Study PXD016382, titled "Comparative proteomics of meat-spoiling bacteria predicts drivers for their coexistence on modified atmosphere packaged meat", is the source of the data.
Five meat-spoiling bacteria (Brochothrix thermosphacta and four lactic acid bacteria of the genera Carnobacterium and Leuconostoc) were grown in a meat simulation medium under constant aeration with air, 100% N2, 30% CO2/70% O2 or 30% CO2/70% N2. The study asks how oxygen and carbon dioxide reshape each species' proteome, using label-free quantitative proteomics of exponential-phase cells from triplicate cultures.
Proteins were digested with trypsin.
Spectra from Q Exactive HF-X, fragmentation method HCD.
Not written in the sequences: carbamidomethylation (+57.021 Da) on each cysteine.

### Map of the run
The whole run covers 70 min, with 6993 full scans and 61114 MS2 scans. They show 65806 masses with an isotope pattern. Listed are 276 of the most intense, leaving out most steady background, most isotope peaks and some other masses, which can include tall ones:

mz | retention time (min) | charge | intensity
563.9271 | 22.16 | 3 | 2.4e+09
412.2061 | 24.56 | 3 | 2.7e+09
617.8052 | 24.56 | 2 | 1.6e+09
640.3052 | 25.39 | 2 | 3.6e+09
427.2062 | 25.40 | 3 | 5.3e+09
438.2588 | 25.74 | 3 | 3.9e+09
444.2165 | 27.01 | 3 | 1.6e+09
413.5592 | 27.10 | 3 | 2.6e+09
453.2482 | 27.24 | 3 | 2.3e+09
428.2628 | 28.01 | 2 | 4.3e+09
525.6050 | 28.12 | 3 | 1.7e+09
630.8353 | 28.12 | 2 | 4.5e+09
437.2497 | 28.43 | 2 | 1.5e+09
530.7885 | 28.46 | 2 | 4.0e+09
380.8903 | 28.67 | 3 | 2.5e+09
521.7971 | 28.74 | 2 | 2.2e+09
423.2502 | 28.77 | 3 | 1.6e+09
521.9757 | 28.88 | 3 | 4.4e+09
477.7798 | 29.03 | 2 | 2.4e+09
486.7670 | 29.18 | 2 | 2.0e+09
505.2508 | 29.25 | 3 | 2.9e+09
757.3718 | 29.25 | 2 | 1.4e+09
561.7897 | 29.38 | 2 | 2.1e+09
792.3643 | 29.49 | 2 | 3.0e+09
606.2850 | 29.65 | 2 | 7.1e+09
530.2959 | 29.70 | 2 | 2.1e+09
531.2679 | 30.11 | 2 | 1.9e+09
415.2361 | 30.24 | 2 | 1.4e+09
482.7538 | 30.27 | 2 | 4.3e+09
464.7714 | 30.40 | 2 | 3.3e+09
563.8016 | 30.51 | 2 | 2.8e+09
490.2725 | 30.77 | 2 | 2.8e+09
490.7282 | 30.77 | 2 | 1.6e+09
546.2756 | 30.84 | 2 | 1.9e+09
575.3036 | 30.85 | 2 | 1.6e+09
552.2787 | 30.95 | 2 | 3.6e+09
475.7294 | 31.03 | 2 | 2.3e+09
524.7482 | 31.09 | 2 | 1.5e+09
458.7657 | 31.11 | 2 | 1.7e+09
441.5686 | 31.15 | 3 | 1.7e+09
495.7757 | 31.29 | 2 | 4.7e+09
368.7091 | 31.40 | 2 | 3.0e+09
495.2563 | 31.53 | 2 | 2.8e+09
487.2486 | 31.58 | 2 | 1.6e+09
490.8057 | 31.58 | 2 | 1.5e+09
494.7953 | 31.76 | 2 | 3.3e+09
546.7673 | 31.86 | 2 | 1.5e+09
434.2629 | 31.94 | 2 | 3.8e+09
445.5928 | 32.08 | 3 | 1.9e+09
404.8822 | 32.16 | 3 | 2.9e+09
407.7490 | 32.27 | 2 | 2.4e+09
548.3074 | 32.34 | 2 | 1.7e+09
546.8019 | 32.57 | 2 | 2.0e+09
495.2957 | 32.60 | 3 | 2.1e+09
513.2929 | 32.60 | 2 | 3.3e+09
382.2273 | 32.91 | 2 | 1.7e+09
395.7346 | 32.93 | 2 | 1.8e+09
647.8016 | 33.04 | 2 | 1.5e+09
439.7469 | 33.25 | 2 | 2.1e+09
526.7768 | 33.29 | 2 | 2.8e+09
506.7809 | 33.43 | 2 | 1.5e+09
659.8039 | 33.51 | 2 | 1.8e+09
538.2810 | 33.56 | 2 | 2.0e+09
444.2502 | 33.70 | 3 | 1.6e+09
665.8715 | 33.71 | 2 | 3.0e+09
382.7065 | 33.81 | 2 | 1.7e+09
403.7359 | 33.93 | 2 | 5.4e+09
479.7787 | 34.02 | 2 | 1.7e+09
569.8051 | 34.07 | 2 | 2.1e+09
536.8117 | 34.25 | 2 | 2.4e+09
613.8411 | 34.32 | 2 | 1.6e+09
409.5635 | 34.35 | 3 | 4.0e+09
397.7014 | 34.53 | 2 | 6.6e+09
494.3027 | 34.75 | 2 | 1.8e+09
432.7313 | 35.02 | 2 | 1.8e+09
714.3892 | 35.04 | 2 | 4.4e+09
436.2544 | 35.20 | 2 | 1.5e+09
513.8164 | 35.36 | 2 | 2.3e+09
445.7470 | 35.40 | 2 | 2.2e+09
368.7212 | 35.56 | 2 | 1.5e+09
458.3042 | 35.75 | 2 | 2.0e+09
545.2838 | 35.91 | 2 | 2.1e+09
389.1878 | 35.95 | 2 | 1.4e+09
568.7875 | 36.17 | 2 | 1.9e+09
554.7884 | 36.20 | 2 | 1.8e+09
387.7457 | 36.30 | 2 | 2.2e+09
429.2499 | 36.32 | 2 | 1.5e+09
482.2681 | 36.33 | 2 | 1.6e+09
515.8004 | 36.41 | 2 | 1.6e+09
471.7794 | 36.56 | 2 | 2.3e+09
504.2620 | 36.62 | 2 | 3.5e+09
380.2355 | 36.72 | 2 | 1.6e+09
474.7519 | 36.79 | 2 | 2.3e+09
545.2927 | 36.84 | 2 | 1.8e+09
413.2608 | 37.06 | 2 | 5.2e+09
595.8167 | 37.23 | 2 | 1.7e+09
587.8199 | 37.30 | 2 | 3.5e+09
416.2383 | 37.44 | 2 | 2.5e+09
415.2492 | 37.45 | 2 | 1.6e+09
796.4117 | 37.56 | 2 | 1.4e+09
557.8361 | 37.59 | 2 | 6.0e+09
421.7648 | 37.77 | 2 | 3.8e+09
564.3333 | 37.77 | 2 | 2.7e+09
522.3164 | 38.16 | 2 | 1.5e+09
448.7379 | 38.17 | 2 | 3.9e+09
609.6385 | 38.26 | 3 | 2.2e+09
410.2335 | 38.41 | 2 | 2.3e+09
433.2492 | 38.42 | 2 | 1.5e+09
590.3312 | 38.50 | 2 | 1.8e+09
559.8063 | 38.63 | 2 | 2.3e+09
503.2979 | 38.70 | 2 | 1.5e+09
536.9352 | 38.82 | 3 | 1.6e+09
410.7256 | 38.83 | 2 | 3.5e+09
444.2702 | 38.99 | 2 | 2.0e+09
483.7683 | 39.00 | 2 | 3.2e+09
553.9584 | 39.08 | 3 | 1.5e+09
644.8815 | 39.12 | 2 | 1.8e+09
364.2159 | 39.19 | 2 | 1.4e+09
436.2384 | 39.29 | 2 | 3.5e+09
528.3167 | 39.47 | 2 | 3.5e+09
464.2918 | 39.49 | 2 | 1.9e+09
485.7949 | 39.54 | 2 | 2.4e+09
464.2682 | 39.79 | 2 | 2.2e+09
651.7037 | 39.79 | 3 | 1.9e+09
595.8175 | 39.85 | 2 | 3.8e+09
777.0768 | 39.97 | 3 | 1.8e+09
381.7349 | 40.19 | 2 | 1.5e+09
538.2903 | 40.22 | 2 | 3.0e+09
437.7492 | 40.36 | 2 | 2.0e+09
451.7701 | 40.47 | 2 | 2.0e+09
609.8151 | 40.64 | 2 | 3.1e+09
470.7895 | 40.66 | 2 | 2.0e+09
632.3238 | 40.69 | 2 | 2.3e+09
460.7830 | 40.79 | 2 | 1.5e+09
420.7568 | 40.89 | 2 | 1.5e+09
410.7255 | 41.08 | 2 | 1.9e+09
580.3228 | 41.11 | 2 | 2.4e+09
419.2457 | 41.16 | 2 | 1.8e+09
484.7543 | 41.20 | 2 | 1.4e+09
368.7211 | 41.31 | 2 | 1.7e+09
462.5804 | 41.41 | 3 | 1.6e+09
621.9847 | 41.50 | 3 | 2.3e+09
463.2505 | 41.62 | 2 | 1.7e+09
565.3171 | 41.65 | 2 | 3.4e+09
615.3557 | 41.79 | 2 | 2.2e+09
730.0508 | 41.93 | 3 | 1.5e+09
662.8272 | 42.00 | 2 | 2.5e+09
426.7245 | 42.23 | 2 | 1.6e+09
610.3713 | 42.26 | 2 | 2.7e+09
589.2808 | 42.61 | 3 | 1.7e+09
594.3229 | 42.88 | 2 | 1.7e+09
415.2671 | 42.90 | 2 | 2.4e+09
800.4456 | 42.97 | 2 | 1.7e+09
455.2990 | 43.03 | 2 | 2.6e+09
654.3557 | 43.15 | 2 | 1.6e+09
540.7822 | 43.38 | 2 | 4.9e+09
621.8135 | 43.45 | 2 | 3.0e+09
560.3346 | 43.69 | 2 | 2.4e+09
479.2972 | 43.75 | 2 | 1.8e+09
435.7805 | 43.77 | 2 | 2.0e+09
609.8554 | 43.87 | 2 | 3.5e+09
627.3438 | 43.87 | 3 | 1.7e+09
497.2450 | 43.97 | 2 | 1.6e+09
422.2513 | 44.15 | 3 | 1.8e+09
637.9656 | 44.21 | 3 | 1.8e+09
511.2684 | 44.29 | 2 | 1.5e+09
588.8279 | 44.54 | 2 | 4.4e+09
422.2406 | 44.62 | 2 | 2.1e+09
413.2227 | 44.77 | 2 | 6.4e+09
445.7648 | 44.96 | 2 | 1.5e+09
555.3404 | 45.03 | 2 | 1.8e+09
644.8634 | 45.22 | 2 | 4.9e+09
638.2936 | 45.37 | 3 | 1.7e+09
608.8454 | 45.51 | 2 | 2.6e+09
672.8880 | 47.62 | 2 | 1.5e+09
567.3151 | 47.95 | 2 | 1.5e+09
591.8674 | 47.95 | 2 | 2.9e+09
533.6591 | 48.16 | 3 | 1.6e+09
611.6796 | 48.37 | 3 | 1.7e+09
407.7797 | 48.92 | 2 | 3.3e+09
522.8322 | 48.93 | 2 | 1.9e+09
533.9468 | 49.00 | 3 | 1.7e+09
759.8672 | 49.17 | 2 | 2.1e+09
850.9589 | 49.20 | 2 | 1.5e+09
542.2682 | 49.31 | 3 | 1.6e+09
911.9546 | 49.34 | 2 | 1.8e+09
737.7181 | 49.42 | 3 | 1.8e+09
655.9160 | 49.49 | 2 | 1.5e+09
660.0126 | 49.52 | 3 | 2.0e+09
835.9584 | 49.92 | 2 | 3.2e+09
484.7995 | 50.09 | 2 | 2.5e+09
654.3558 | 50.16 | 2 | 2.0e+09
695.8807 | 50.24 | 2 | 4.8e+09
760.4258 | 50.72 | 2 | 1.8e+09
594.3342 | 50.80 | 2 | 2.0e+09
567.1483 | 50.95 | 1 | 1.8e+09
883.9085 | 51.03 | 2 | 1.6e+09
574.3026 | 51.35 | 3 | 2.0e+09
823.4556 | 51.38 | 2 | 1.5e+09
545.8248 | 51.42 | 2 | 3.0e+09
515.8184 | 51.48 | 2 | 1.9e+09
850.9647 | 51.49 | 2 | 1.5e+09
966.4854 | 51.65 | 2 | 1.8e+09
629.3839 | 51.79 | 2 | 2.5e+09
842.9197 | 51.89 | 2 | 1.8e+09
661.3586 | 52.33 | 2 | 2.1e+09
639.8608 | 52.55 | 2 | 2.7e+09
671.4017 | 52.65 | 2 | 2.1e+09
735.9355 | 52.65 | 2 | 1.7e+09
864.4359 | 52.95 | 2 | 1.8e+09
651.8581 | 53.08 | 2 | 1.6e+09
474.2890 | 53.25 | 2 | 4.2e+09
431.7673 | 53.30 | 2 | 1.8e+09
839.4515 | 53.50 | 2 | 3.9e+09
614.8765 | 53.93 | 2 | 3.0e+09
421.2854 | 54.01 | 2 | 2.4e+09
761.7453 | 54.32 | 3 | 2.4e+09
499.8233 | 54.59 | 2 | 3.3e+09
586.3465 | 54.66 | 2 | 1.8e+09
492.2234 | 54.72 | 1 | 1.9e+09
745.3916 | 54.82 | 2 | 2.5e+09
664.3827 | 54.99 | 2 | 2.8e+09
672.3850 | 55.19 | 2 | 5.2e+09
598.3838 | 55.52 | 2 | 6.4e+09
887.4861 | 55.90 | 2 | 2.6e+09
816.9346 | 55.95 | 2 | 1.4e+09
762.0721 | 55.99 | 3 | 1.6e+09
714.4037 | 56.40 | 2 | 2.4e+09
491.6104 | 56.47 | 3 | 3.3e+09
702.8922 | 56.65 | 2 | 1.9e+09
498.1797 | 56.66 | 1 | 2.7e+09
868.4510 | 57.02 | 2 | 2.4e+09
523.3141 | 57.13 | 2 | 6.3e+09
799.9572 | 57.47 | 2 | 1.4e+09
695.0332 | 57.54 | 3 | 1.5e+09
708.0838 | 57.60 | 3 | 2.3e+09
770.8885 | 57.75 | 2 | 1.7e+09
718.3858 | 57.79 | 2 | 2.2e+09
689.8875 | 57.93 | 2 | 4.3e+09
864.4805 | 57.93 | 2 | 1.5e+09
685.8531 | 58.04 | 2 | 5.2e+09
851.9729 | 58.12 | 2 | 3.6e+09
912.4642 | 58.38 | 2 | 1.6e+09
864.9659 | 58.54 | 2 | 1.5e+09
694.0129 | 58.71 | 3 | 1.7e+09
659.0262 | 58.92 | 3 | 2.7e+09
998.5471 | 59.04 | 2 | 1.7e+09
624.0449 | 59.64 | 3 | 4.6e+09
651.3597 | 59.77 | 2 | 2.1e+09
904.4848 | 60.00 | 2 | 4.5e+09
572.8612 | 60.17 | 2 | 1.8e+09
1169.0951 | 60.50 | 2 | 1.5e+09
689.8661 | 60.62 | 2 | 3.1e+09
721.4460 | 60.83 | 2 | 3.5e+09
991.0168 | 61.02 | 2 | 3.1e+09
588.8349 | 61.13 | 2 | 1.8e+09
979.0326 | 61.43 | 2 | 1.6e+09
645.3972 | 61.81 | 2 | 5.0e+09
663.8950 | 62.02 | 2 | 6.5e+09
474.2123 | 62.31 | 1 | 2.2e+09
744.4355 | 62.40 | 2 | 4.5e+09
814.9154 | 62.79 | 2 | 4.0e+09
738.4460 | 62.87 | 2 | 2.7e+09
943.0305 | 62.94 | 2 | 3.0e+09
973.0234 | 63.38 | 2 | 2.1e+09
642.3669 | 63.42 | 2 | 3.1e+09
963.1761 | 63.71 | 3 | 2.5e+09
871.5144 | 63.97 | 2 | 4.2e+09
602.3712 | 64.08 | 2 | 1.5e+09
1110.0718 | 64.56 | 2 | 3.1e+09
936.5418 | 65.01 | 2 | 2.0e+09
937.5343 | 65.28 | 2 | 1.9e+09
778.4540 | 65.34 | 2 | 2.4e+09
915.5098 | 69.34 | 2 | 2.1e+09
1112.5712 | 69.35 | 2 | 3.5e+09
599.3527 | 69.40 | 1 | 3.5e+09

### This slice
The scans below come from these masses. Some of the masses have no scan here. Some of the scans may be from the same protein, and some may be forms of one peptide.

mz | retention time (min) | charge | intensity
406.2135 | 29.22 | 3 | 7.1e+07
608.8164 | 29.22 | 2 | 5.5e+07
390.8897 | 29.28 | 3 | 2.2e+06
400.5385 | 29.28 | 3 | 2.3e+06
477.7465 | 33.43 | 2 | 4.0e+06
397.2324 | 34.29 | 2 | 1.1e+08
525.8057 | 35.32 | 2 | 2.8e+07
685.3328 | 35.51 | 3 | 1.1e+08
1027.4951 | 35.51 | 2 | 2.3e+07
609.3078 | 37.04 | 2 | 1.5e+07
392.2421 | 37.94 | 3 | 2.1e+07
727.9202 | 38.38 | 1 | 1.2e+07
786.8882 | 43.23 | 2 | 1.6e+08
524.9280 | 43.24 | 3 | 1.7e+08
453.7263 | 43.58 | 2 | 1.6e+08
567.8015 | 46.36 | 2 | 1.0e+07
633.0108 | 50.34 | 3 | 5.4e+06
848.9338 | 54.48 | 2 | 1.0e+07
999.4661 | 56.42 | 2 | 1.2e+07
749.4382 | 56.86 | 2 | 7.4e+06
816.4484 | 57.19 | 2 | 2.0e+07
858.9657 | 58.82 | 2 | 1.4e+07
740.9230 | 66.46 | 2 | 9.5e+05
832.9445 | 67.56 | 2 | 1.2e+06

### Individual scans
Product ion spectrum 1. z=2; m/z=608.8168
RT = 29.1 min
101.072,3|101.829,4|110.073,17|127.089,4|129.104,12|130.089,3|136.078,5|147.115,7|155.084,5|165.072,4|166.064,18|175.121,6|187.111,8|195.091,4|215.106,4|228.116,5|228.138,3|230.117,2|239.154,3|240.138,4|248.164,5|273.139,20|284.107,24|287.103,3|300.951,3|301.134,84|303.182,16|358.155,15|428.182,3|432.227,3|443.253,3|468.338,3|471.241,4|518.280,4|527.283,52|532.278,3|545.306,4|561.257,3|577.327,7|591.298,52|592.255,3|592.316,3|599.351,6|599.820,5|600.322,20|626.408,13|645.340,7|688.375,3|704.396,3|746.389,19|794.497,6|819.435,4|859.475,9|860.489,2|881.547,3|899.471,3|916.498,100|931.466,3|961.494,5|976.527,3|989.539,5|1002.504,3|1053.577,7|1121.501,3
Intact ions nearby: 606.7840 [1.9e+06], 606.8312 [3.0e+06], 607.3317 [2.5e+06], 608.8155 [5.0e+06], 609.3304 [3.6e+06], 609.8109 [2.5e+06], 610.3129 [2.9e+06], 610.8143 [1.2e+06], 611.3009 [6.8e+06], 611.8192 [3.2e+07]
Proposed peptides: {"YHGLTNVEQR": "confident"}
What each peak is: 175.121 is y1 | 303.182 is y2 | 432.227 is y3 | 645.340 is y5 | 746.389 is y6 | 859.475 is y7 | 916.498 is y8 | 527.283 is y9++ | 301.134 is b2 | 358.155 is b3 | 471.241 is b4 | 899.471 is y8-NH3 | 518.280 is y9-H2O++ | 273.139 is a2 | 195.091 is int HG | 101.072 is Imm-Q | 110.073 is Imm-H | 136.078 is Imm-Y

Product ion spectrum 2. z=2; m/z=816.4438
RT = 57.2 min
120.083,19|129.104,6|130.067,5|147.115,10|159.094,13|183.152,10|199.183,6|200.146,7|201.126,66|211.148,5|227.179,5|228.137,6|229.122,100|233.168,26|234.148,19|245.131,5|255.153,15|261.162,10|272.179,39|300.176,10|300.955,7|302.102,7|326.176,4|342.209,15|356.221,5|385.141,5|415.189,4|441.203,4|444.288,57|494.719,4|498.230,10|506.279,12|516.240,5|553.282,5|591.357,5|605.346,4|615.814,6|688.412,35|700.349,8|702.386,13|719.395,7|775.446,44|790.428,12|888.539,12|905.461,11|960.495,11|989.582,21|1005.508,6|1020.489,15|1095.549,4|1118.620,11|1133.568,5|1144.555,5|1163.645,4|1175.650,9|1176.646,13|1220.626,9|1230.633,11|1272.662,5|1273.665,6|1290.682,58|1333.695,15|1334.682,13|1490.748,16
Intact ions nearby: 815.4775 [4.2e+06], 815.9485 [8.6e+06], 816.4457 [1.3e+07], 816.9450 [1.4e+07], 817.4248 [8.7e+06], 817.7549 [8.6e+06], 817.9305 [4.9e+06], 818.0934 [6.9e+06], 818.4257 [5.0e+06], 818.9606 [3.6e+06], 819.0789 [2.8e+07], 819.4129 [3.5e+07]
Proposed peptides: {"DLIN(deam)GETISPFPISK": "confident"}
What each peak is: 147.115 is y1 | 234.148 is y2 | 444.288 is y4 | 591.357 is y5 | 688.412 is y6 | 775.446 is y7 | 888.539 is y8 | 989.582 is y9 | 1118.620 is y10 | 1175.650 is y11 | 1290.682 is y12 | 702.386 is y13++ | 229.122 is b2 | 342.209 is b3 | 129.104 is y1-H2O | 1272.662 is y12-H2O | 201.126 is a2 | 183.152 is int PI-CO | 199.183 is int LI-CO | 211.148 is int PI | 227.179 is int LI | 245.131 is int PF | 302.102 is int N(deam)GE | 415.189 is int IN(deam)GE | 120.083 is Imm-F | 1273.665 is y12-H2O iso1

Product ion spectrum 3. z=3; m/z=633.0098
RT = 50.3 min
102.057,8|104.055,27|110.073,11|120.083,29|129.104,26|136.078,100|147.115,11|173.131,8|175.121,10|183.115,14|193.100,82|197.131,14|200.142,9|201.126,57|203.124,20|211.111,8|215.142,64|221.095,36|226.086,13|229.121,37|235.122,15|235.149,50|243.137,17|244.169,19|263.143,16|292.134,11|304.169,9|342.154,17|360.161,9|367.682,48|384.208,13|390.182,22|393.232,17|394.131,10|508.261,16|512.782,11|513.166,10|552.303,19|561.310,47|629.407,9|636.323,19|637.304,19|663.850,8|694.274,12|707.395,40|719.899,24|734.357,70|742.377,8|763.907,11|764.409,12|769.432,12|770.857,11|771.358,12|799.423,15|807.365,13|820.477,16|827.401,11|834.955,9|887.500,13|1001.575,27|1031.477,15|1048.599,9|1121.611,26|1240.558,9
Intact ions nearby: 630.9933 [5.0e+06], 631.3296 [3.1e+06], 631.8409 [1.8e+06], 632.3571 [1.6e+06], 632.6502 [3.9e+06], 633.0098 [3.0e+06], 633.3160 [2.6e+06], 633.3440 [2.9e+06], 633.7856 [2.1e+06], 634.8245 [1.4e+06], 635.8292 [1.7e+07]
Proposed peptides: {"EVMVGFLPHTEVVTNPK": "confident"}
What each peak is: 147.115 is y1 | 244.169 is y2 | 887.500 is y8 | 512.782 is y9++ | 1121.611 is y10 | 561.310 is y10++ | 719.899 is y13++ | 769.432 is y14++ | 834.955 is y15++ | 229.121 is b2 | 360.161 is b3 | 129.104 is y1-H2O | 552.303 is y10-H2O++ | 211.111 is b2-H2O | 342.154 is b3-H2O | 102.057 is a1 | 201.126 is a2 | 304.169 is int VGF | 104.055 is Imm-M | 110.073 is Imm-H | 120.083 is Imm-F

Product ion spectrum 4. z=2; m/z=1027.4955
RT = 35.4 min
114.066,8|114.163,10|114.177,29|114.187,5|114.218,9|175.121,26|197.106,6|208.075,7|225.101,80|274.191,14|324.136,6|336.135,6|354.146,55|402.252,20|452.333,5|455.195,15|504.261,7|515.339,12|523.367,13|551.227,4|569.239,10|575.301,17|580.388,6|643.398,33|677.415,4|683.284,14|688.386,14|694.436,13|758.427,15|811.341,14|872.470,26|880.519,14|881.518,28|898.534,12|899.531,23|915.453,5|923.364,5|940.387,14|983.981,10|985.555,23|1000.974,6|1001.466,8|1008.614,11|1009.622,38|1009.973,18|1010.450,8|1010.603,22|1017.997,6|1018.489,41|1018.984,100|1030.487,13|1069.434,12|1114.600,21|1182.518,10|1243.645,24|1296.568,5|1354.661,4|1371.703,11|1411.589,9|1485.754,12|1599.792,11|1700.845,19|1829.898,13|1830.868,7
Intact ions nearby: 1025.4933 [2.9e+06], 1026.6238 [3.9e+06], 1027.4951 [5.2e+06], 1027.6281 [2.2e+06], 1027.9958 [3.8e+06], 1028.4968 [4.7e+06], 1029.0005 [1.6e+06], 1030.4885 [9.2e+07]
Proposed peptides: {"SHETNNQEELNDQLQVR": "confident"}
What each peak is: 175.121 is y1 | 274.191 is y2 | 402.252 is y3 | 515.339 is y4 | 643.398 is y5 | 758.427 is y6 | 872.470 is y7 | 985.555 is y8 | 1114.600 is y9 | 1243.645 is y10 | 1371.703 is y11 | 1485.754 is y12 | 1599.792 is y13 | 1700.845 is y14 | 1829.898 is y15 | 915.453 is y15++ | 983.981 is y16++ | 225.101 is b2 | 354.146 is b3 | 455.195 is b4 | 569.239 is b5 | 683.284 is b6 | 811.341 is b7 | 940.387 is b8 | 1069.434 is b9 | 1182.518 is b10 | 1296.568 is b11 | 1411.589 is b12 | 336.135 is b3-H2O | 551.227 is b5-H2O | 923.364 is b8-NH3 | 197.106 is a2 | 1018.489 is precursor-H2O++ | 1018.984 is precursor-NH3++

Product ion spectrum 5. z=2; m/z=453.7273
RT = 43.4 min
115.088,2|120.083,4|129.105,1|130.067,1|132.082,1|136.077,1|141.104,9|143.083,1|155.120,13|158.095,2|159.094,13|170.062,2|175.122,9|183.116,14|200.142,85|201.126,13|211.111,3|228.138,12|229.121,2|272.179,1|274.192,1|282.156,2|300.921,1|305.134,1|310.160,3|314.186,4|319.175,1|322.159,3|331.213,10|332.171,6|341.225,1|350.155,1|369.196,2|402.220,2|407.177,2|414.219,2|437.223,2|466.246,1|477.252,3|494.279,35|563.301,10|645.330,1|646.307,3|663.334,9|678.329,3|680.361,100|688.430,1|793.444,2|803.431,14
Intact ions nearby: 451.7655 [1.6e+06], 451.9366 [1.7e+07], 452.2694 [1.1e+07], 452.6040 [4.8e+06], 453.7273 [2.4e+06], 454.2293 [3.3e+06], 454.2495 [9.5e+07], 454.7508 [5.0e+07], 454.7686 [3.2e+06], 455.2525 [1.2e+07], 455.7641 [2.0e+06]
Proposed peptides: {"DIDPFGSR": "fairly confident"}
What each peak is: 175.122 is y1 | 319.175 is y3 | 466.246 is y4 | 563.301 is y5 | 282.156 is y5++ | 678.329 is y6 | 229.121 is b2 | 158.095 is y1-NH3 | 211.111 is b2-H2O | 201.126 is a2 | 120.083 is Imm-F
Likely also present: NIWYGVR (2+, m/z 454.25): 228.138 is b2 | 274.192 is y2 | 331.213 is y3 | 414.219 is b3 | 494.279 is y4 | 680.361 is y5 | 793.444 is y6

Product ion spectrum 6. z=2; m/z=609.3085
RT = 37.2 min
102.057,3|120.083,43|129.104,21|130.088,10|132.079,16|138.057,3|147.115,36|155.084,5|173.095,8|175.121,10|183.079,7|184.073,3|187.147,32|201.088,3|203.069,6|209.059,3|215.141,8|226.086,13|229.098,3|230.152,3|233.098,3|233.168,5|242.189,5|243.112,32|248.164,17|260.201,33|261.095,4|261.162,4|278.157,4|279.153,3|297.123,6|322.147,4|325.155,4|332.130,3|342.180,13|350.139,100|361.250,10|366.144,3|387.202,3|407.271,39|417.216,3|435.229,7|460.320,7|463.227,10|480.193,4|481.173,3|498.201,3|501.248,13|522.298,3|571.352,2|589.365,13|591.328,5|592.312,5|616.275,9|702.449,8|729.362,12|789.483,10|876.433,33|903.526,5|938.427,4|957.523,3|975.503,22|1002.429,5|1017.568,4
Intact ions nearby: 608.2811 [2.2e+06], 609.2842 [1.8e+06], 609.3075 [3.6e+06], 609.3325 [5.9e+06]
Proposed peptides: {"NQVFIDNPDR": "confident"}
What each peak is: 175.121 is y1 | 387.202 is y3 | 501.248 is y4 | 616.275 is y5 | 729.362 is y6 | 876.433 is y7 | 975.503 is y8 | 243.112 is b2 | 342.180 is b3 | 226.086 is b2-NH3 | 325.155 is b3-NH3 | 120.083 is Imm-F
Likely also present: EANNSIEVITK (2+, m/z 609.33): 147.115 is y1 | 201.088 is b2 | 248.164 is y2 | 361.250 is y3 | 460.320 is y4 | 589.365 is y5 | 702.449 is y6 | 789.483 is y7 | 903.526 is y8 | 1017.568 is y9

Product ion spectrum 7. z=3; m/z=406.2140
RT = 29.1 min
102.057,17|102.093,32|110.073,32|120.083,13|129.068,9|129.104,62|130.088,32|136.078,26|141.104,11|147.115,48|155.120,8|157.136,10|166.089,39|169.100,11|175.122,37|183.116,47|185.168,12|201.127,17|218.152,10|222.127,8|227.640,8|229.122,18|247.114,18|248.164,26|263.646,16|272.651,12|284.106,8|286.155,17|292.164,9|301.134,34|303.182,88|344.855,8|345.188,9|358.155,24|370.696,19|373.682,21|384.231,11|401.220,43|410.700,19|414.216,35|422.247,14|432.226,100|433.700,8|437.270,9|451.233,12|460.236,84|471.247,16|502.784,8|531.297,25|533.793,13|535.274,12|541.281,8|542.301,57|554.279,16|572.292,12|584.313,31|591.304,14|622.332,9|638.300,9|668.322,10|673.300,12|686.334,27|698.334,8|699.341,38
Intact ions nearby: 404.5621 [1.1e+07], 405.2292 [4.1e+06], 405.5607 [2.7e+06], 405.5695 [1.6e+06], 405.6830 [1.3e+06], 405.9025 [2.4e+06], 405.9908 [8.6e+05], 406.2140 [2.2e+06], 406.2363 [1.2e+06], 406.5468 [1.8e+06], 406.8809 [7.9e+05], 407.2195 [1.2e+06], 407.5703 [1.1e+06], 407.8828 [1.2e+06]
The same neutral mass as scan 1, in a different charge state and at about the same time. Recurring here: that scan's b2, b3, b4, y1, y2 and y3.
Proposed peptides: {"YHGLTNVEQR": "confident"}
What each peak is: 175.122 is y1 | 303.182 is y2 | 432.226 is y3 | 531.297 is y4 | 301.134 is b2 | 358.155 is b3 | 471.247 is b4 | 572.292 is b5 | 686.334 is b6 | 286.155 is y2-NH3 | 414.216 is y3-H2O | 554.279 is b5-H2O | 668.322 is b6-H2O | 102.057 is Imm-E | 110.073 is Imm-H | 136.078 is Imm-Y

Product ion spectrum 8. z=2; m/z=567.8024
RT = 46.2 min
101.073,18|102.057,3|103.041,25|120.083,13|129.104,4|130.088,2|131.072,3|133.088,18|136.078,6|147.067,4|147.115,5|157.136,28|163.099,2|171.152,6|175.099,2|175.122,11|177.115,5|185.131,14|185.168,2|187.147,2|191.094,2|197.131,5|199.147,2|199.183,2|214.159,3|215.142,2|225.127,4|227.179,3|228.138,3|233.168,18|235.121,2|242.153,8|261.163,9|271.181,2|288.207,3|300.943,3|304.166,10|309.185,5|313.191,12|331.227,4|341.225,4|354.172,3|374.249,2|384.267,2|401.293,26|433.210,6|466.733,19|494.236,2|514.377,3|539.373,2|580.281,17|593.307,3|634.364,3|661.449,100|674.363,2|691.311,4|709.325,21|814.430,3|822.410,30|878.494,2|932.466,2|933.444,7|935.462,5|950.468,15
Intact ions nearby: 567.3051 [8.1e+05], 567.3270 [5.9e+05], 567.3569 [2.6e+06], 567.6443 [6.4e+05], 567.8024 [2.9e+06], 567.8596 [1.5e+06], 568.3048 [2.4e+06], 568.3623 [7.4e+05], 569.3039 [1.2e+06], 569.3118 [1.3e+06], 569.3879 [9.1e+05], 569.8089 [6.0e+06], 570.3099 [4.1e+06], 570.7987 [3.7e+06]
Proposed peptides: {"ALQLEFEER": "confident"}
What each peak is: 175.122 is y1 | 304.166 is y2 | 433.210 is y3 | 580.281 is y4 | 709.325 is y5 | 822.410 is y6 | 950.468 is y7 | 185.131 is b2 | 313.191 is b3 | 691.311 is y5-H2O | 932.466 is y7-H2O | 933.444 is y7-NH3 | 466.733 is y7-H2O++ | 157.136 is a2 | 101.073 is Imm-Q | 102.057 is Imm-E | 120.083 is Imm-F

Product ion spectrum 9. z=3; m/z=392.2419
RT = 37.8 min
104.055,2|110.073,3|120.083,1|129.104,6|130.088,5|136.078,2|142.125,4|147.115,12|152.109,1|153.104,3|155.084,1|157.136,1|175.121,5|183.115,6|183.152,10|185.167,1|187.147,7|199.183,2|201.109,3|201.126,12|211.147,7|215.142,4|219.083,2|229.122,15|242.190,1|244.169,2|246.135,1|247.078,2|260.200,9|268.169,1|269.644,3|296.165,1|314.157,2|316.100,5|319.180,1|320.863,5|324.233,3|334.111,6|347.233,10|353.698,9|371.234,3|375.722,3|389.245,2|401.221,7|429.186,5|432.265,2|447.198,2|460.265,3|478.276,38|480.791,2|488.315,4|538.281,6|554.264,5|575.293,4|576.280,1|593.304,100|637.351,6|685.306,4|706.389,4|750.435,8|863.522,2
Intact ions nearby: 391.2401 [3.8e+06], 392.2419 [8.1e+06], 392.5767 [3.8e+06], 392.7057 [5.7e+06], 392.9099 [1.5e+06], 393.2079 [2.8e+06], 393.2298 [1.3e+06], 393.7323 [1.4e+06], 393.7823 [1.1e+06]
Proposed peptides: {"ITPIIVHPER": "confident"}
What each peak is: 175.121 is y1 | 401.221 is y3 | 538.281 is y4 | 269.644 is y4++ | 637.351 is y5 | 319.180 is y5++ | 750.435 is y6 | 375.722 is y6++ | 863.522 is y7 | 432.265 is y7++ | 480.791 is y8++ | 320.863 is y8+++ | 215.142 is b2 | 187.147 is a2 | 110.073 is Imm-H

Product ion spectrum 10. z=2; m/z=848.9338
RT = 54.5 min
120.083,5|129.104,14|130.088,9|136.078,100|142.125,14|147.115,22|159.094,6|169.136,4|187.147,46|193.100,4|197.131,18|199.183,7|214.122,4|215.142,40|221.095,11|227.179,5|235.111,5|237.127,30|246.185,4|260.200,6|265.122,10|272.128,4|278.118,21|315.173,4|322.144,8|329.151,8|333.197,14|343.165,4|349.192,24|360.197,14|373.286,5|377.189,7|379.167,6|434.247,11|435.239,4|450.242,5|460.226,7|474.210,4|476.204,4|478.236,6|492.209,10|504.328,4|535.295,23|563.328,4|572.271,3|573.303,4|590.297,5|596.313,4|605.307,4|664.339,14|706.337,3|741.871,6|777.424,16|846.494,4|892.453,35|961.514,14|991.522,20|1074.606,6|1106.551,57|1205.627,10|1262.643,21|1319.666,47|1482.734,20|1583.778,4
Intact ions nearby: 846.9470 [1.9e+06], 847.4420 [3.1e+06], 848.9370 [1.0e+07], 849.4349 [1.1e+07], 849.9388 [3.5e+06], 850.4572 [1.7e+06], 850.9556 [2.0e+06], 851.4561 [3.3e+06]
Proposed peptides: {"ITYGGVDVDLETTWK": "confident"}
What each peak is: 147.115 is y1 | 333.197 is y2 | 434.247 is y3 | 535.295 is y4 | 664.339 is y5 | 777.424 is y6 | 892.453 is y7 | 991.522 is y8 | 1106.551 is y9 | 1205.627 is y10 | 1262.643 is y11 | 1319.666 is y12 | 1482.734 is y13 | 741.871 is y13++ | 1583.778 is y14 | 215.142 is b2 | 129.104 is y1-H2O | 130.088 is y1-NH3 | 197.131 is b2-H2O | 360.197 is b3-H2O | 187.147 is a2 | 193.100 is int YG-CO | 214.122 is int GGV | 221.095 is int YG | 237.127 is int TY-CO | 265.122 is int TY | 272.128 is int GVD | 278.118 is int YGG | 322.144 is int TYG | 329.151 is int GGVD | 377.189 is int YGGV | 379.167 is int TYGG | 136.078 is Imm-Y | 159.094 is Imm-W

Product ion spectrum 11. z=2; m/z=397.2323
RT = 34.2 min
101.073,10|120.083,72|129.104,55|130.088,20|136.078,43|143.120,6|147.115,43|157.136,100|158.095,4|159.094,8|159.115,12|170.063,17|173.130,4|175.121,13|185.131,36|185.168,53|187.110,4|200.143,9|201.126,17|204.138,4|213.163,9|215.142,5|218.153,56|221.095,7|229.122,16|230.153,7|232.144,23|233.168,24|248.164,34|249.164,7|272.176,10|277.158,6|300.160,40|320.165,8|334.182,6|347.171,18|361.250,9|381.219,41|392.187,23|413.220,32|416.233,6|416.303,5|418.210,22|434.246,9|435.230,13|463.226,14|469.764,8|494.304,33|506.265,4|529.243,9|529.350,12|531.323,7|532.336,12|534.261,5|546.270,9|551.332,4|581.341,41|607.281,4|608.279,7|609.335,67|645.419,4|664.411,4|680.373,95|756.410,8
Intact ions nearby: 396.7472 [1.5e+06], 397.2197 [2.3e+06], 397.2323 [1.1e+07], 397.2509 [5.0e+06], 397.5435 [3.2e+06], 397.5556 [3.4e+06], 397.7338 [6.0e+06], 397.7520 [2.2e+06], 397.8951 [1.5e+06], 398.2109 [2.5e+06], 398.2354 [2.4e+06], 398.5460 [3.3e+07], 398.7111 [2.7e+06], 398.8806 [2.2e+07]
Proposed peptides: {"LADLYAK": "leaning", "IADLYAK": "doubtful"}
What each peak is (best match): 147.115 is y1 | 218.153 is y2 | 381.219 is y3 | 494.304 is y4 | 609.335 is y5 | 680.373 is y6 | 185.131 is b2 | 300.160 is b3 | 129.104 is y1-H2O | 130.088 is y1-NH3 | 200.143 is y2-H2O | 201.126 is y2-NH3 | 157.136 is a2 | 229.122 is int DL | 249.164 is int LY-CO | 277.158 is int LY | 392.187 is int DLY | 463.226 is int ADLY | 136.078 is Imm-Y

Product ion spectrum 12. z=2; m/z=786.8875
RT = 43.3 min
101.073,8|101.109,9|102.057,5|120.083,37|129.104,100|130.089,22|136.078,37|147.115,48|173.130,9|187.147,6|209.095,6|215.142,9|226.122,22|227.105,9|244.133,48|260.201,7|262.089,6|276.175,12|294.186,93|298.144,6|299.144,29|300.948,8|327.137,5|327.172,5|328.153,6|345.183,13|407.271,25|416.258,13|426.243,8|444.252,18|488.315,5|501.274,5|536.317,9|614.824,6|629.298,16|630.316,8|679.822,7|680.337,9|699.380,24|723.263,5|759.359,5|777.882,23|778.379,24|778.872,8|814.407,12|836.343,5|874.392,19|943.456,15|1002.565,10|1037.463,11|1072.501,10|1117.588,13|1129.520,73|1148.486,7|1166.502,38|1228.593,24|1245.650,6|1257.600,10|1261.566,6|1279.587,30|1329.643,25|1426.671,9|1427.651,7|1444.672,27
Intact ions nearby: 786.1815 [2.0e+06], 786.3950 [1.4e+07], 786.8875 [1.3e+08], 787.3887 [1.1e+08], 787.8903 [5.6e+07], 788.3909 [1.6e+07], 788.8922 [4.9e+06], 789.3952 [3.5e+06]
Proposed peptides: {"KDTVGEEDYEIFK": "confident"}
What each peak is: 147.115 is y1 | 294.186 is y2 | 407.271 is y3 | 536.317 is y4 | 699.380 is y5 | 814.407 is y6 | 943.456 is y7 | 1072.501 is y8 | 1129.520 is y9 | 1228.593 is y10 | 1329.643 is y11 | 1444.672 is y12 | 244.133 is b2 | 345.183 is b3 | 444.252 is b4 | 501.274 is b5 | 630.316 is b6 | 759.359 is b7 | 874.392 is b8 | 1037.463 is b9 | 1166.502 is b10 | 1279.587 is b11 | 1426.671 is b12 | 129.104 is y1-H2O | 130.089 is y1-NH3 | 276.175 is y2-H2O | 1427.651 is y12-NH3 | 226.122 is b2-H2O | 227.105 is b2-NH3 | 327.172 is b3-H2O | 328.153 is b3-NH3 | 426.243 is b4-H2O | 1148.486 is b10-H2O | 1261.566 is b11-H2O | 101.109 is a1 | 416.258 is a4 | 777.882 is precursor-H2O++ | 778.379 is precursor-NH3++ | 102.057 is Imm-E | 120.083 is Imm-F | 136.078 is Imm-Y
Likely also present: YYQDGSEQIEVLK (2+, m/z 786.39): 260.201 is y2 | 327.137 is b2 | 488.315 is y4 | 1002.565 is y9 | 1117.588 is y10 | 1245.650 is y11

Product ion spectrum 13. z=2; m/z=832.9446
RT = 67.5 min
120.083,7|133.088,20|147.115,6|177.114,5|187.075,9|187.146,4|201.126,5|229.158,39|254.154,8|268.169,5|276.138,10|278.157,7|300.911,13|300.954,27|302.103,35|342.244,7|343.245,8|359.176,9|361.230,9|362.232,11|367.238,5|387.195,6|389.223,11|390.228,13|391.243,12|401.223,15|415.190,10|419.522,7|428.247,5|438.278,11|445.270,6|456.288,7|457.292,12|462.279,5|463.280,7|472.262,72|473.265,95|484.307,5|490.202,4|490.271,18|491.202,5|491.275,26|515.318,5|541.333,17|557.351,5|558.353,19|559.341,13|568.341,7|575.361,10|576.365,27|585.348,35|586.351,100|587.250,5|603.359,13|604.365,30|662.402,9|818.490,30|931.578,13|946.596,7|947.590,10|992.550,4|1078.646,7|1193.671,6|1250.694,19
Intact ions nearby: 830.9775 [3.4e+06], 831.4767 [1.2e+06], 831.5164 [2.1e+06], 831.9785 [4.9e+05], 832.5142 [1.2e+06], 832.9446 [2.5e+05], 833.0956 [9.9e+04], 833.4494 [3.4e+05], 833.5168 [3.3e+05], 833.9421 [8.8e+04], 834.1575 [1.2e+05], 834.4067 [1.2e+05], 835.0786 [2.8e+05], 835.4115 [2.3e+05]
Proposed peptides: {"N(deam)ADLGDFIGVTGIIMK": "confident"}
What each peak is: 147.115 is y1 | 278.157 is y2 | 391.243 is y3 | 662.402 is y6 | 818.490 is y8 | 931.578 is y9 | 1078.646 is y10 | 1193.671 is y11 | 1250.694 is y12 | 187.075 is b2 | 302.103 is b3 | 415.190 is b4 | 457.292 is y9-H2O++ | 387.195 is a4 | 120.083 is Imm-F

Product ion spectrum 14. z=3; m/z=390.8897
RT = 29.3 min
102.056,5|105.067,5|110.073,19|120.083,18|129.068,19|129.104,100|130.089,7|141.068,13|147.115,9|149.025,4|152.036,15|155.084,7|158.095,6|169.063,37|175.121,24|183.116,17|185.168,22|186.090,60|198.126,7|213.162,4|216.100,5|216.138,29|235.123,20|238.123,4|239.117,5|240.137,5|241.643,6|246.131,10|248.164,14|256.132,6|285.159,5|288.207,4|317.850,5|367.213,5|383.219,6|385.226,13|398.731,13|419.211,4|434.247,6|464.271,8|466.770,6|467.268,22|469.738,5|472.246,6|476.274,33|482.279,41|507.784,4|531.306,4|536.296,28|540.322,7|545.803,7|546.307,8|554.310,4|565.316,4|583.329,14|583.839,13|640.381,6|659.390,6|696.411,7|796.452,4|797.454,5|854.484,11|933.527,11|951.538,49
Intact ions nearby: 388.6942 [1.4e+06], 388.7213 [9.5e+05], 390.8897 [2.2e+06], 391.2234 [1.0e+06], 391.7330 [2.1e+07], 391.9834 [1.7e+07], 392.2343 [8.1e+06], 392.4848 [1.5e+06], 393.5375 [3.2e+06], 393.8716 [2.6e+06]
Proposed peptides: {"VGFAHLQDRK": "confident"}
What each peak is: 147.115 is y1 | 546.307 is y4 | 659.390 is y5 | 796.452 is y6 | 398.731 is y6++ | 434.247 is y7++ | 507.784 is y8++ | 536.296 is y9++ | 130.089 is y1-NH3 | 129.104 is a2 | 110.073 is Imm-H | 120.083 is Imm-F
Likely also present: GQVLSKPGTITPHTK (4+, m/z 391.73): 186.090 is b2 | 248.164 is y2 | 285.159 is b3 | 385.226 is y3 | 482.279 is y4 | 583.329 is y5 | 696.411 is y6 | 854.484 is y8 | 951.538 is y9

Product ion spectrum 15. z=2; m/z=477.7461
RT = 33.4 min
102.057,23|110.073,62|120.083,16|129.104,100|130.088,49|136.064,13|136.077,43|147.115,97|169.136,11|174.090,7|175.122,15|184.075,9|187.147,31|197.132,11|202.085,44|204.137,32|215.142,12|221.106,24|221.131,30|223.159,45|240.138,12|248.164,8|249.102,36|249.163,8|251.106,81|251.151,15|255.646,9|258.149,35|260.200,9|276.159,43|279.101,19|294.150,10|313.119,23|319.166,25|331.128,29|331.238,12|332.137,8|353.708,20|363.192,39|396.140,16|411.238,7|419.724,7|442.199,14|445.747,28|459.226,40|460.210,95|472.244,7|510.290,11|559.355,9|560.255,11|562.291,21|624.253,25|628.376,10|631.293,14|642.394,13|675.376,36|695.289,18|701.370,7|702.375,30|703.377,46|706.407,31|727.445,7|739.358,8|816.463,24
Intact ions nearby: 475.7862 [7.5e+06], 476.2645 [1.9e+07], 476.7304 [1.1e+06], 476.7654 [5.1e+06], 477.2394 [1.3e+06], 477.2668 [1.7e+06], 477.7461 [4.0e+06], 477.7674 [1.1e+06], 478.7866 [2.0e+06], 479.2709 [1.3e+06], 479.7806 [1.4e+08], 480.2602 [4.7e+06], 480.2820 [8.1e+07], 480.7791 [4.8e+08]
Proposed peptides: {"(pyro)-QHM(ox)LDAIK": "confident"}
What each peak is: 147.115 is y1 | 260.200 is y2 | 331.238 is y3 | 559.355 is y5 | 249.102 is b2 | 396.140 is b3 | 624.253 is b5 | 695.289 is b6 | 129.104 is y1-H2O | 130.088 is y1-NH3 | 642.394 is y6-CH4SO | 560.255 is b5-CH4SO | 631.293 is b6-CH4SO | 221.106 is a2 | 445.747 is precursor-CH4SO++ | 110.073 is Imm-H

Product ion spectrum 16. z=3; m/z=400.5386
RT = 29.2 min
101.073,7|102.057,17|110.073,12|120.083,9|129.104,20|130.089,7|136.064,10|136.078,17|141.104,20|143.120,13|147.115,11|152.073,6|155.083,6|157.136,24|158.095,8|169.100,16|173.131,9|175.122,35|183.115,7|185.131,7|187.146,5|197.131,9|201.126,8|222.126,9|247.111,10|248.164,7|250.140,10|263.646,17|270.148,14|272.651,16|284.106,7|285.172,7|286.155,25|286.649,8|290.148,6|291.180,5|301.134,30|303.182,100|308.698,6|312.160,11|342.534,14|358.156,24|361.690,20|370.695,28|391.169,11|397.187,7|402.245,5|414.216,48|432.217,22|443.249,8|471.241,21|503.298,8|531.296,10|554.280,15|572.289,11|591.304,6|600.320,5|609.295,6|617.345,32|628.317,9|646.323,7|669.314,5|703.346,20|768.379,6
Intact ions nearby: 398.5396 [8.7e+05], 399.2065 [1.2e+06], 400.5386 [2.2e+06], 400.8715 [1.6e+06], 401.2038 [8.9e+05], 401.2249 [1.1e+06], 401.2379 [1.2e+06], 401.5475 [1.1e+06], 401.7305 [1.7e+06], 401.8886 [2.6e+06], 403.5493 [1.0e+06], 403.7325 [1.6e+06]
Against scan 1, the neutral mass is about 17.03 Da lighter. Recurring here: that scan's b2, b3, b4, y1 and y2. Shifted by that mass: scan 1's y5 to 628.317.
Proposed peptides: {"YHGLTN(-nh3)VEQR": "fairly confident"}
What each peak is: 175.122 is y1 | 303.182 is y2 | 531.296 is y4 | 628.317 is y5 | 301.134 is b2 | 358.156 is b3 | 471.241 is b4 | 572.289 is b5 | 286.649 is b5++ | 669.314 is b6 | 768.379 is b7 | 158.095 is y1-NH3 | 285.172 is y2-H2O | 286.155 is y2-NH3 | 414.216 is y3-H2O | 554.280 is b5-H2O | 443.249 is a4 | 312.160 is int LTN(-nh3) | 101.073 is Imm-Q | 102.057 is Imm-E | 110.073 is Imm-H | 136.078 is Imm-Y

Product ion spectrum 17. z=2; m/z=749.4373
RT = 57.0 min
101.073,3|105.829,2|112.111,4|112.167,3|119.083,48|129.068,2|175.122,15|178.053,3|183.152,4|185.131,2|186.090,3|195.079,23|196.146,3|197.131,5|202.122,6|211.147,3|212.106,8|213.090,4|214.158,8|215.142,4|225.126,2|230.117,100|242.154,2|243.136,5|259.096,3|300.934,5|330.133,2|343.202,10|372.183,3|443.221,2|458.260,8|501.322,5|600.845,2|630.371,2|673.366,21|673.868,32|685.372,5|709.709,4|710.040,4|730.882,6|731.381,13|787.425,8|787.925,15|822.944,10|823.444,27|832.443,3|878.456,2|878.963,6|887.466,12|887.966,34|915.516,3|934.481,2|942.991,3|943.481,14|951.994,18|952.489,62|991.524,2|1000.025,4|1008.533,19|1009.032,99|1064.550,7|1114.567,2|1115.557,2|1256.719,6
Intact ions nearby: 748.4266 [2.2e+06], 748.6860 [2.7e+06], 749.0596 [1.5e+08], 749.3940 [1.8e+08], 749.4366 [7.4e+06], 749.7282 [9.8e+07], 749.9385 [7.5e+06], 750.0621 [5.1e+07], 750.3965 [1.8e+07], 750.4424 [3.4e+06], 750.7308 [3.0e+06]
Proposed peptides: {"QIPLTLFPGQEVR": "fairly confident"}
What each peak is: 175.122 is y1 | 685.372 is y6 | 832.443 is y7 | 1256.719 is y11 | 242.154 is b2 | 225.126 is b2-NH3 | 101.073 is a1 | 214.158 is a2
Likely also present: TQIEEALDTLTDREENVLR (3+, m/z 749.06): 230.117 is b2 | 343.202 is b3 | 501.322 is y4 | 630.371 is y5 | 915.516 is y7

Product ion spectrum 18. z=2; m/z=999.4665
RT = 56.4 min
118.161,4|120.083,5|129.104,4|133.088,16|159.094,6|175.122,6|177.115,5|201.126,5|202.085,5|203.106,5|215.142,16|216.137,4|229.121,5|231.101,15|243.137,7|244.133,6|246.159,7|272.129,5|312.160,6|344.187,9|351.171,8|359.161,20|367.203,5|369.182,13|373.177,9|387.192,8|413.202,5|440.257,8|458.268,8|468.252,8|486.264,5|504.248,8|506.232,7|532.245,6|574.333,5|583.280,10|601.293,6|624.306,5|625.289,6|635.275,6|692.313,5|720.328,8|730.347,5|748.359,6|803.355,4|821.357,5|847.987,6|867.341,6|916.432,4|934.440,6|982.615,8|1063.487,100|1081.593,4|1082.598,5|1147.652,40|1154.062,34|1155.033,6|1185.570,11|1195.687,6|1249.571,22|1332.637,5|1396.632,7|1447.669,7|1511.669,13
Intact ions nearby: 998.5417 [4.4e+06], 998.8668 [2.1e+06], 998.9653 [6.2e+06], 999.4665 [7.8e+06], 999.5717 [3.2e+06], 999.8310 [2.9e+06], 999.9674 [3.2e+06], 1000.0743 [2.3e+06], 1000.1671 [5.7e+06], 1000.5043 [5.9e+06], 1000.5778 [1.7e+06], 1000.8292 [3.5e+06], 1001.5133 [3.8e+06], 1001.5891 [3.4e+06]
Proposed peptides: {"EISGVDFWPVM(ox)TDEEAR via the M+1 peak": "confident"}
What each peak is: 175.122 is y1 | 246.159 is y2 | 504.248 is y4 | 720.328 is y6 | 1063.487 is y9 | 532.245 is y9++ | 1249.571 is y10 | 625.289 is y10++ | 1396.632 is y11 | 1511.669 is y12 | 243.137 is b2 | 387.192 is b4 | 486.264 is b5 | 601.293 is b6 | 748.359 is b7 | 934.440 is b8 | 1185.570 is y10-CH4SO | 1332.637 is y11-CH4SO | 1447.669 is y12-CH4SO | 312.160 is b3-H2O | 369.182 is b4-H2O | 468.252 is b5-H2O | 583.280 is b6-H2O | 730.347 is b7-H2O | 916.432 is b8-H2O | 215.142 is a2 | 458.268 is a5 | 201.126 is int IS | 244.133 is int SGV | 272.129 is int GVD | 359.161 is int SGVD | 120.083 is Imm-F | 159.094 is Imm-W

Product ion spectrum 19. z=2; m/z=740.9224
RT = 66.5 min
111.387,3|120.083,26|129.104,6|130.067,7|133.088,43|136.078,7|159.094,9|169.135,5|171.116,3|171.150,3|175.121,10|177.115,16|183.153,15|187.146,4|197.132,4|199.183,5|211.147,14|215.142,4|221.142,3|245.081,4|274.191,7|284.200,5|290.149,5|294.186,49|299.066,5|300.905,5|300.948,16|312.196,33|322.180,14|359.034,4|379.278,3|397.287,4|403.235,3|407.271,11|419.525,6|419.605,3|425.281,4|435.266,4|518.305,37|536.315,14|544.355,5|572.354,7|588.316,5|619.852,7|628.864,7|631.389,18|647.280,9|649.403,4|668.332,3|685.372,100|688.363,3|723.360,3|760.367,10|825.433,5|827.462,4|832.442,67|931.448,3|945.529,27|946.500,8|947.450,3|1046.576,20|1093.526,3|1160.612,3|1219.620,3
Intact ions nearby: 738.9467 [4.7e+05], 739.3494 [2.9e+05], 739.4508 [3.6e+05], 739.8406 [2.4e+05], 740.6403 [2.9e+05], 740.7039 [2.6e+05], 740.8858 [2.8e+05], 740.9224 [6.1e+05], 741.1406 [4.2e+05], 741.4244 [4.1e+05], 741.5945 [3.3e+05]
Compared with scan 17, this peptide measures about 17.03 Da lighter. The peaks in common include scan 17's y1, y6 and y7.
Proposed peptides: {"(pyro)-QIPLTLFPGQEVR": "confident"}
What each peak is: 175.121 is y1 | 274.191 is y2 | 403.235 is y3 | 588.316 is y5 | 685.372 is y6 | 832.442 is y7 | 945.529 is y8 | 1046.576 is y9 | 628.864 is y11++ | 322.180 is b3 | 435.266 is b4 | 536.315 is b5 | 649.403 is b6 | 619.852 is y11-H2O++ | 518.305 is b5-H2O | 631.389 is b6-H2O | 197.132 is a2 | 294.186 is a3 | 407.271 is a4 | 183.153 is int IP-CO | 187.146 is int LT-CO | 211.147 is int IP | 215.142 is int LT | 312.196 is int PLT | 425.281 is int IPLT | 572.354 is int PLTLF | 120.083 is Imm-F

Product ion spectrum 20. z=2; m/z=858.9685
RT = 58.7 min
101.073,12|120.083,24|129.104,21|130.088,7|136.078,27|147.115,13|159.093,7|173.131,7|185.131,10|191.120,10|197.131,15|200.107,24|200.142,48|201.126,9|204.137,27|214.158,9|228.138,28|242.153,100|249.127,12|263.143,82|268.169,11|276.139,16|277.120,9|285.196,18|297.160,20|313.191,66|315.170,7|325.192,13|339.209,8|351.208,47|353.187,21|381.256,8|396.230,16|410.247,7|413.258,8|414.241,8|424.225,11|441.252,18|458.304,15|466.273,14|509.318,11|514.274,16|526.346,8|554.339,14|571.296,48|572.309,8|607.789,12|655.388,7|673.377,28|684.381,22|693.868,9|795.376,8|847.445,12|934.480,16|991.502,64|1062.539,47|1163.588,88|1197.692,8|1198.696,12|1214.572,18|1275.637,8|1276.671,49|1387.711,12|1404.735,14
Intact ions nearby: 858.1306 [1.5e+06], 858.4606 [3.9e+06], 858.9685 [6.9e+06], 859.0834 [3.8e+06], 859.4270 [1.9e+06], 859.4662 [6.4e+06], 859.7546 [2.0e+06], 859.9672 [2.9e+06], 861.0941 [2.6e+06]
Proposed peptides: {"GALAQLTAGSYLGYFGK": "fairly confident"}
What each peak is: 147.115 is y1 | 204.137 is y2 | 351.208 is y3 | 514.274 is y4 | 571.296 is y5 | 684.381 is y6 | 847.445 is y7 | 934.480 is y8 | 991.502 is y9 | 1062.539 is y10 | 1163.588 is y11 | 1276.671 is y12 | 1404.735 is y13 | 242.153 is b3 | 313.191 is b4 | 441.252 is b5 | 554.339 is b6 | 655.388 is b7 | 129.104 is y1-H2O | 130.088 is y1-NH3 | 1387.711 is y13-NH3 | 693.868 is y13-H2O++ | 424.225 is b5-NH3 | 101.073 is a2 | 214.158 is a3 | 285.196 is a4 | 413.258 is a5 | 526.346 is a6 | 185.131 is int AL | 200.107 is int AQ | 414.241 is int AQLT | 120.083 is Imm-F | 136.078 is Imm-Y

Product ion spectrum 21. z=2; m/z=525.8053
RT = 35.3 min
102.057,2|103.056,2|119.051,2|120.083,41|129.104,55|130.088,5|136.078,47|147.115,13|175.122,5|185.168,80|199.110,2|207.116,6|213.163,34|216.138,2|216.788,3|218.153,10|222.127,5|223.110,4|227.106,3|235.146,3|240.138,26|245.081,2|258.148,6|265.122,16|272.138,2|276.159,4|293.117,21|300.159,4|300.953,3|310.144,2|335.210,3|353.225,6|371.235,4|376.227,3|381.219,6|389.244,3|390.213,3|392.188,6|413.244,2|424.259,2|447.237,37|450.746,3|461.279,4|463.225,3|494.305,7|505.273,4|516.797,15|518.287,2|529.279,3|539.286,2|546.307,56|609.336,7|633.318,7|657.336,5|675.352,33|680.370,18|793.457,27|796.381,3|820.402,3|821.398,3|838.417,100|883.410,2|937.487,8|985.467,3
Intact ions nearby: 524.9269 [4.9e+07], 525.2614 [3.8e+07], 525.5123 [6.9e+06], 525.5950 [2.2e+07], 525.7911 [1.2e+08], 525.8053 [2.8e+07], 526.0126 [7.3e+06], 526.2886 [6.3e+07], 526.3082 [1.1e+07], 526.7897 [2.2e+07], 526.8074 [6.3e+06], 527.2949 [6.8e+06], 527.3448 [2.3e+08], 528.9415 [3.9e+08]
Proposed peptides: {"EKLADLYAK": "confident"}
What each peak is: 147.115 is y1 | 218.153 is y2 | 381.219 is y3 | 494.305 is y4 | 609.336 is y5 | 680.370 is y6 | 793.457 is y7 | 461.279 is y8++ | 258.148 is b2 | 371.235 is b3 | 129.104 is y1-H2O | 130.088 is y1-NH3 | 240.138 is b2-H2O | 353.225 is b3-H2O | 424.259 is b4-H2O | 539.286 is b5-H2O | 102.057 is a1 | 516.797 is precursor-H2O++ | 300.159 is int LAD | 392.188 is int DLY | 413.244 is int LADL | 463.225 is int ADLY | 136.078 is Imm-Y
Likely also present: LVYEVGTNR (2+, m/z 525.79): 175.122 is y1 | 213.163 is b2 | 376.227 is b3 | 390.213 is y3 | 447.237 is y4 | 505.273 is b4 | 546.307 is y5 | 675.352 is y6 | 838.417 is y7 | 937.487 is y8

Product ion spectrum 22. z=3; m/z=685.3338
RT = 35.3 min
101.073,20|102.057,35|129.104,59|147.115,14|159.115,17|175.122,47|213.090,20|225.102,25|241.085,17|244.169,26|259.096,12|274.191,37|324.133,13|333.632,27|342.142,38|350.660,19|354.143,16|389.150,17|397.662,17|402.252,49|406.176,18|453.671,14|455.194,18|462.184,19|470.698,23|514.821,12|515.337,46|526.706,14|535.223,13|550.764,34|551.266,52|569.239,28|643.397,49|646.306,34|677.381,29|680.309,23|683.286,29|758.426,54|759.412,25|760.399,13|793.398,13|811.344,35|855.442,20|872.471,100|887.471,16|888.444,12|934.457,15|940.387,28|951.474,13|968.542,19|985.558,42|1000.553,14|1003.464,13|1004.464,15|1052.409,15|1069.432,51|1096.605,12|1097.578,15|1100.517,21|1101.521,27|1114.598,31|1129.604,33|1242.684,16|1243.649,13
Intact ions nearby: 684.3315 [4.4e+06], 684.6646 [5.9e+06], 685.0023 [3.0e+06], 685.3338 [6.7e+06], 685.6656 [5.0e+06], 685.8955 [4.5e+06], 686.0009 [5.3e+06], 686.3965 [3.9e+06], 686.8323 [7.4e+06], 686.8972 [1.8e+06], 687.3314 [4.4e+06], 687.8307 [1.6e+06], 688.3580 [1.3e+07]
The same neutral mass as scan 4, in a different charge state and at about the same time. Recurring here: scan 4's y3, y4, y5, y6, y7, y8, y9 and y10.
Proposed peptides: {"SHETNNQEELNDQLQVR": "confident"}
What each peak is: 175.122 is y1 | 274.191 is y2 | 402.252 is y3 | 515.337 is y4 | 643.397 is y5 | 758.426 is y6 | 872.471 is y7 | 985.558 is y8 | 1114.598 is y9 | 1243.649 is y10 | 225.102 is b2 | 354.143 is b3 | 455.194 is b4 | 569.239 is b5 | 683.286 is b6 | 342.142 is b6++ | 811.344 is b7 | 406.176 is b7++ | 940.387 is b8 | 470.698 is b8++ | 1069.432 is b9 | 535.223 is b9++ | 855.442 is y7-NH3 | 1097.578 is y9-NH3 | 333.632 is b6-NH3++ | 397.662 is b7-NH3++ | 462.184 is b8-NH3++ | 1052.409 is b9-NH3 | 526.706 is b9-NH3++ | 241.085 is int EE-H2O | 259.096 is int EE | 101.073 is Imm-Q | 102.057 is Imm-E
Likely also present: KIEINQLEQQK (2+, m/z 685.90): 147.115 is y1 | 887.471 is y7 | 1000.553 is y8 | 1129.604 is y9 | 1242.684 is y10

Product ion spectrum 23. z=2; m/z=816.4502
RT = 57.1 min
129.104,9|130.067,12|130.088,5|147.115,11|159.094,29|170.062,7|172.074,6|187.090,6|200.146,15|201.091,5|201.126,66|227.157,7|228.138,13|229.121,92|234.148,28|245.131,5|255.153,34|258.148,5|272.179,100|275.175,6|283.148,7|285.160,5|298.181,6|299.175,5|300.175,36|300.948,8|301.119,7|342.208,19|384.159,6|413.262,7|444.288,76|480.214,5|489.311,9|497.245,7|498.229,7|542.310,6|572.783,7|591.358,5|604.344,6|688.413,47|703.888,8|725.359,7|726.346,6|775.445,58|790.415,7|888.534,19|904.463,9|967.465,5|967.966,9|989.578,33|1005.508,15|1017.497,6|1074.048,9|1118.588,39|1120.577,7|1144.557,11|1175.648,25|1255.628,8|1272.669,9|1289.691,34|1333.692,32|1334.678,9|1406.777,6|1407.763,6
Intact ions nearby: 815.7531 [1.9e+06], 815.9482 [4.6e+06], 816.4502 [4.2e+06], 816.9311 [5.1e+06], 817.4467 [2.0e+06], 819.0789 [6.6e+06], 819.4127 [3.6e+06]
Proposed peptides: {"DLINGETISPFPISK via the M+1 peak": "confident"}
What each peak is: 147.115 is y1 | 234.148 is y2 | 444.288 is y4 | 591.358 is y5 | 688.413 is y6 | 775.445 is y7 | 888.534 is y8 | 989.578 is y9 | 1175.648 is y11 | 1289.691 is y12 | 229.121 is b2 | 342.208 is b3 | 129.104 is y1-H2O | 130.088 is y1-NH3 | 1272.669 is y12-NH3 | 725.359 is b7-H2O | 726.346 is b7-NH3 | 201.126 is a2 | 172.074 is int NG | 228.138 is int IN | 245.131 is int PF | 285.160 is int ING | 298.181 is int ISP | 301.119 is int NGE

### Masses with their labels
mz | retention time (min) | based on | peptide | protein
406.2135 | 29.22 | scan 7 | YHGLTNVEQR | lysS
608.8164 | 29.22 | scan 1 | YHGLTNVEQR | lysS
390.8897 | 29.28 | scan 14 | VGFAHLQDRK | lysS
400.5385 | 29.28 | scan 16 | YHGLTN(-nh3)VEQR | lysS
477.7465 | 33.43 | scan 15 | (pyro)-QHM(ox)LDAIK | lysS
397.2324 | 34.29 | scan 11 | LADLYAK (I or L uncertain) | lysS
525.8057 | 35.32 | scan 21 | EKLADLYAK | lysS
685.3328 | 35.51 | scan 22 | SHETNNQEELNDQLQVR | lysS
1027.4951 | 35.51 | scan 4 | SHETNNQEELNDQLQVR | lysS
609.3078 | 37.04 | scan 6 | NQVFIDNPDR | Tyrosine-protein phosphatase (A0A7Z8D1G4)
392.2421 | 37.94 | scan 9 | ITPIIVHPER | Tyrosine-protein phosphatase (A0A7Z8D1G4)
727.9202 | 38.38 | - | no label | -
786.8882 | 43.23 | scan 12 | KDTVGEEDYEIFK | lysS
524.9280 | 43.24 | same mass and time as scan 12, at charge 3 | KDTVGEEDYEIFK | lysS
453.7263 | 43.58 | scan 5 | DIDPFGSR | lysS
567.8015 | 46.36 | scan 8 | ALQLEFEER | Tyrosine-protein phosphatase (A0A7Z8D1G4)
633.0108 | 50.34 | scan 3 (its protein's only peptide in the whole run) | EVMVGFLPHTEVVTNPK | mntH (rests on one peptide)
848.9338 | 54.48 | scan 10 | ITYGGVDVDLETTWK | lysS
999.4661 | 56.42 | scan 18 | EISGVDFWPVM(ox)TDEEAR via the M+1 peak | lysS
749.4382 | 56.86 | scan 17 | QIPLTLFPGQEVR | Tyrosine-protein phosphatase (A0A7Z8D1G4)
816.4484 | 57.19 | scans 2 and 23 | DLINGETISPFPISK via the M+1 peak | Tyrosine-protein phosphatase (A0A7Z8D1G4)
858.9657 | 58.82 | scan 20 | GALAQLTAGSYLGYFGK | Tyrosine-protein phosphatase (A0A7Z8D1G4)
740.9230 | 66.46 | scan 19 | (pyro)-QIPLTLFPGQEVR | Tyrosine-protein phosphatase (A0A7Z8D1G4)
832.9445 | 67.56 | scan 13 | N(deam)ADLGDFIGVTGIIMK | lysS

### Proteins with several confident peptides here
- Scans 1, 4, 5, 7, 10, 11, 12, 13, 14, 15, 16, 18, 21 and 22: 11 peptides of Lysine--tRNA ligase (lysS, A0A5F0MW90). These scans cover residues 2-18, 20-36, 80-89, 98-126, 153-162, 307-321 and 323-347 of its 499 residues.
- Scans 2, 6, 8, 9, 17, 19, 20 and 23: 6 peptides of Tyrosine-protein phosphatase (CKN69_01925, A0A7Z8D1G4). These scans cover residues 61-82, 131-150, 158-174 and 231-245 of its 255 residues.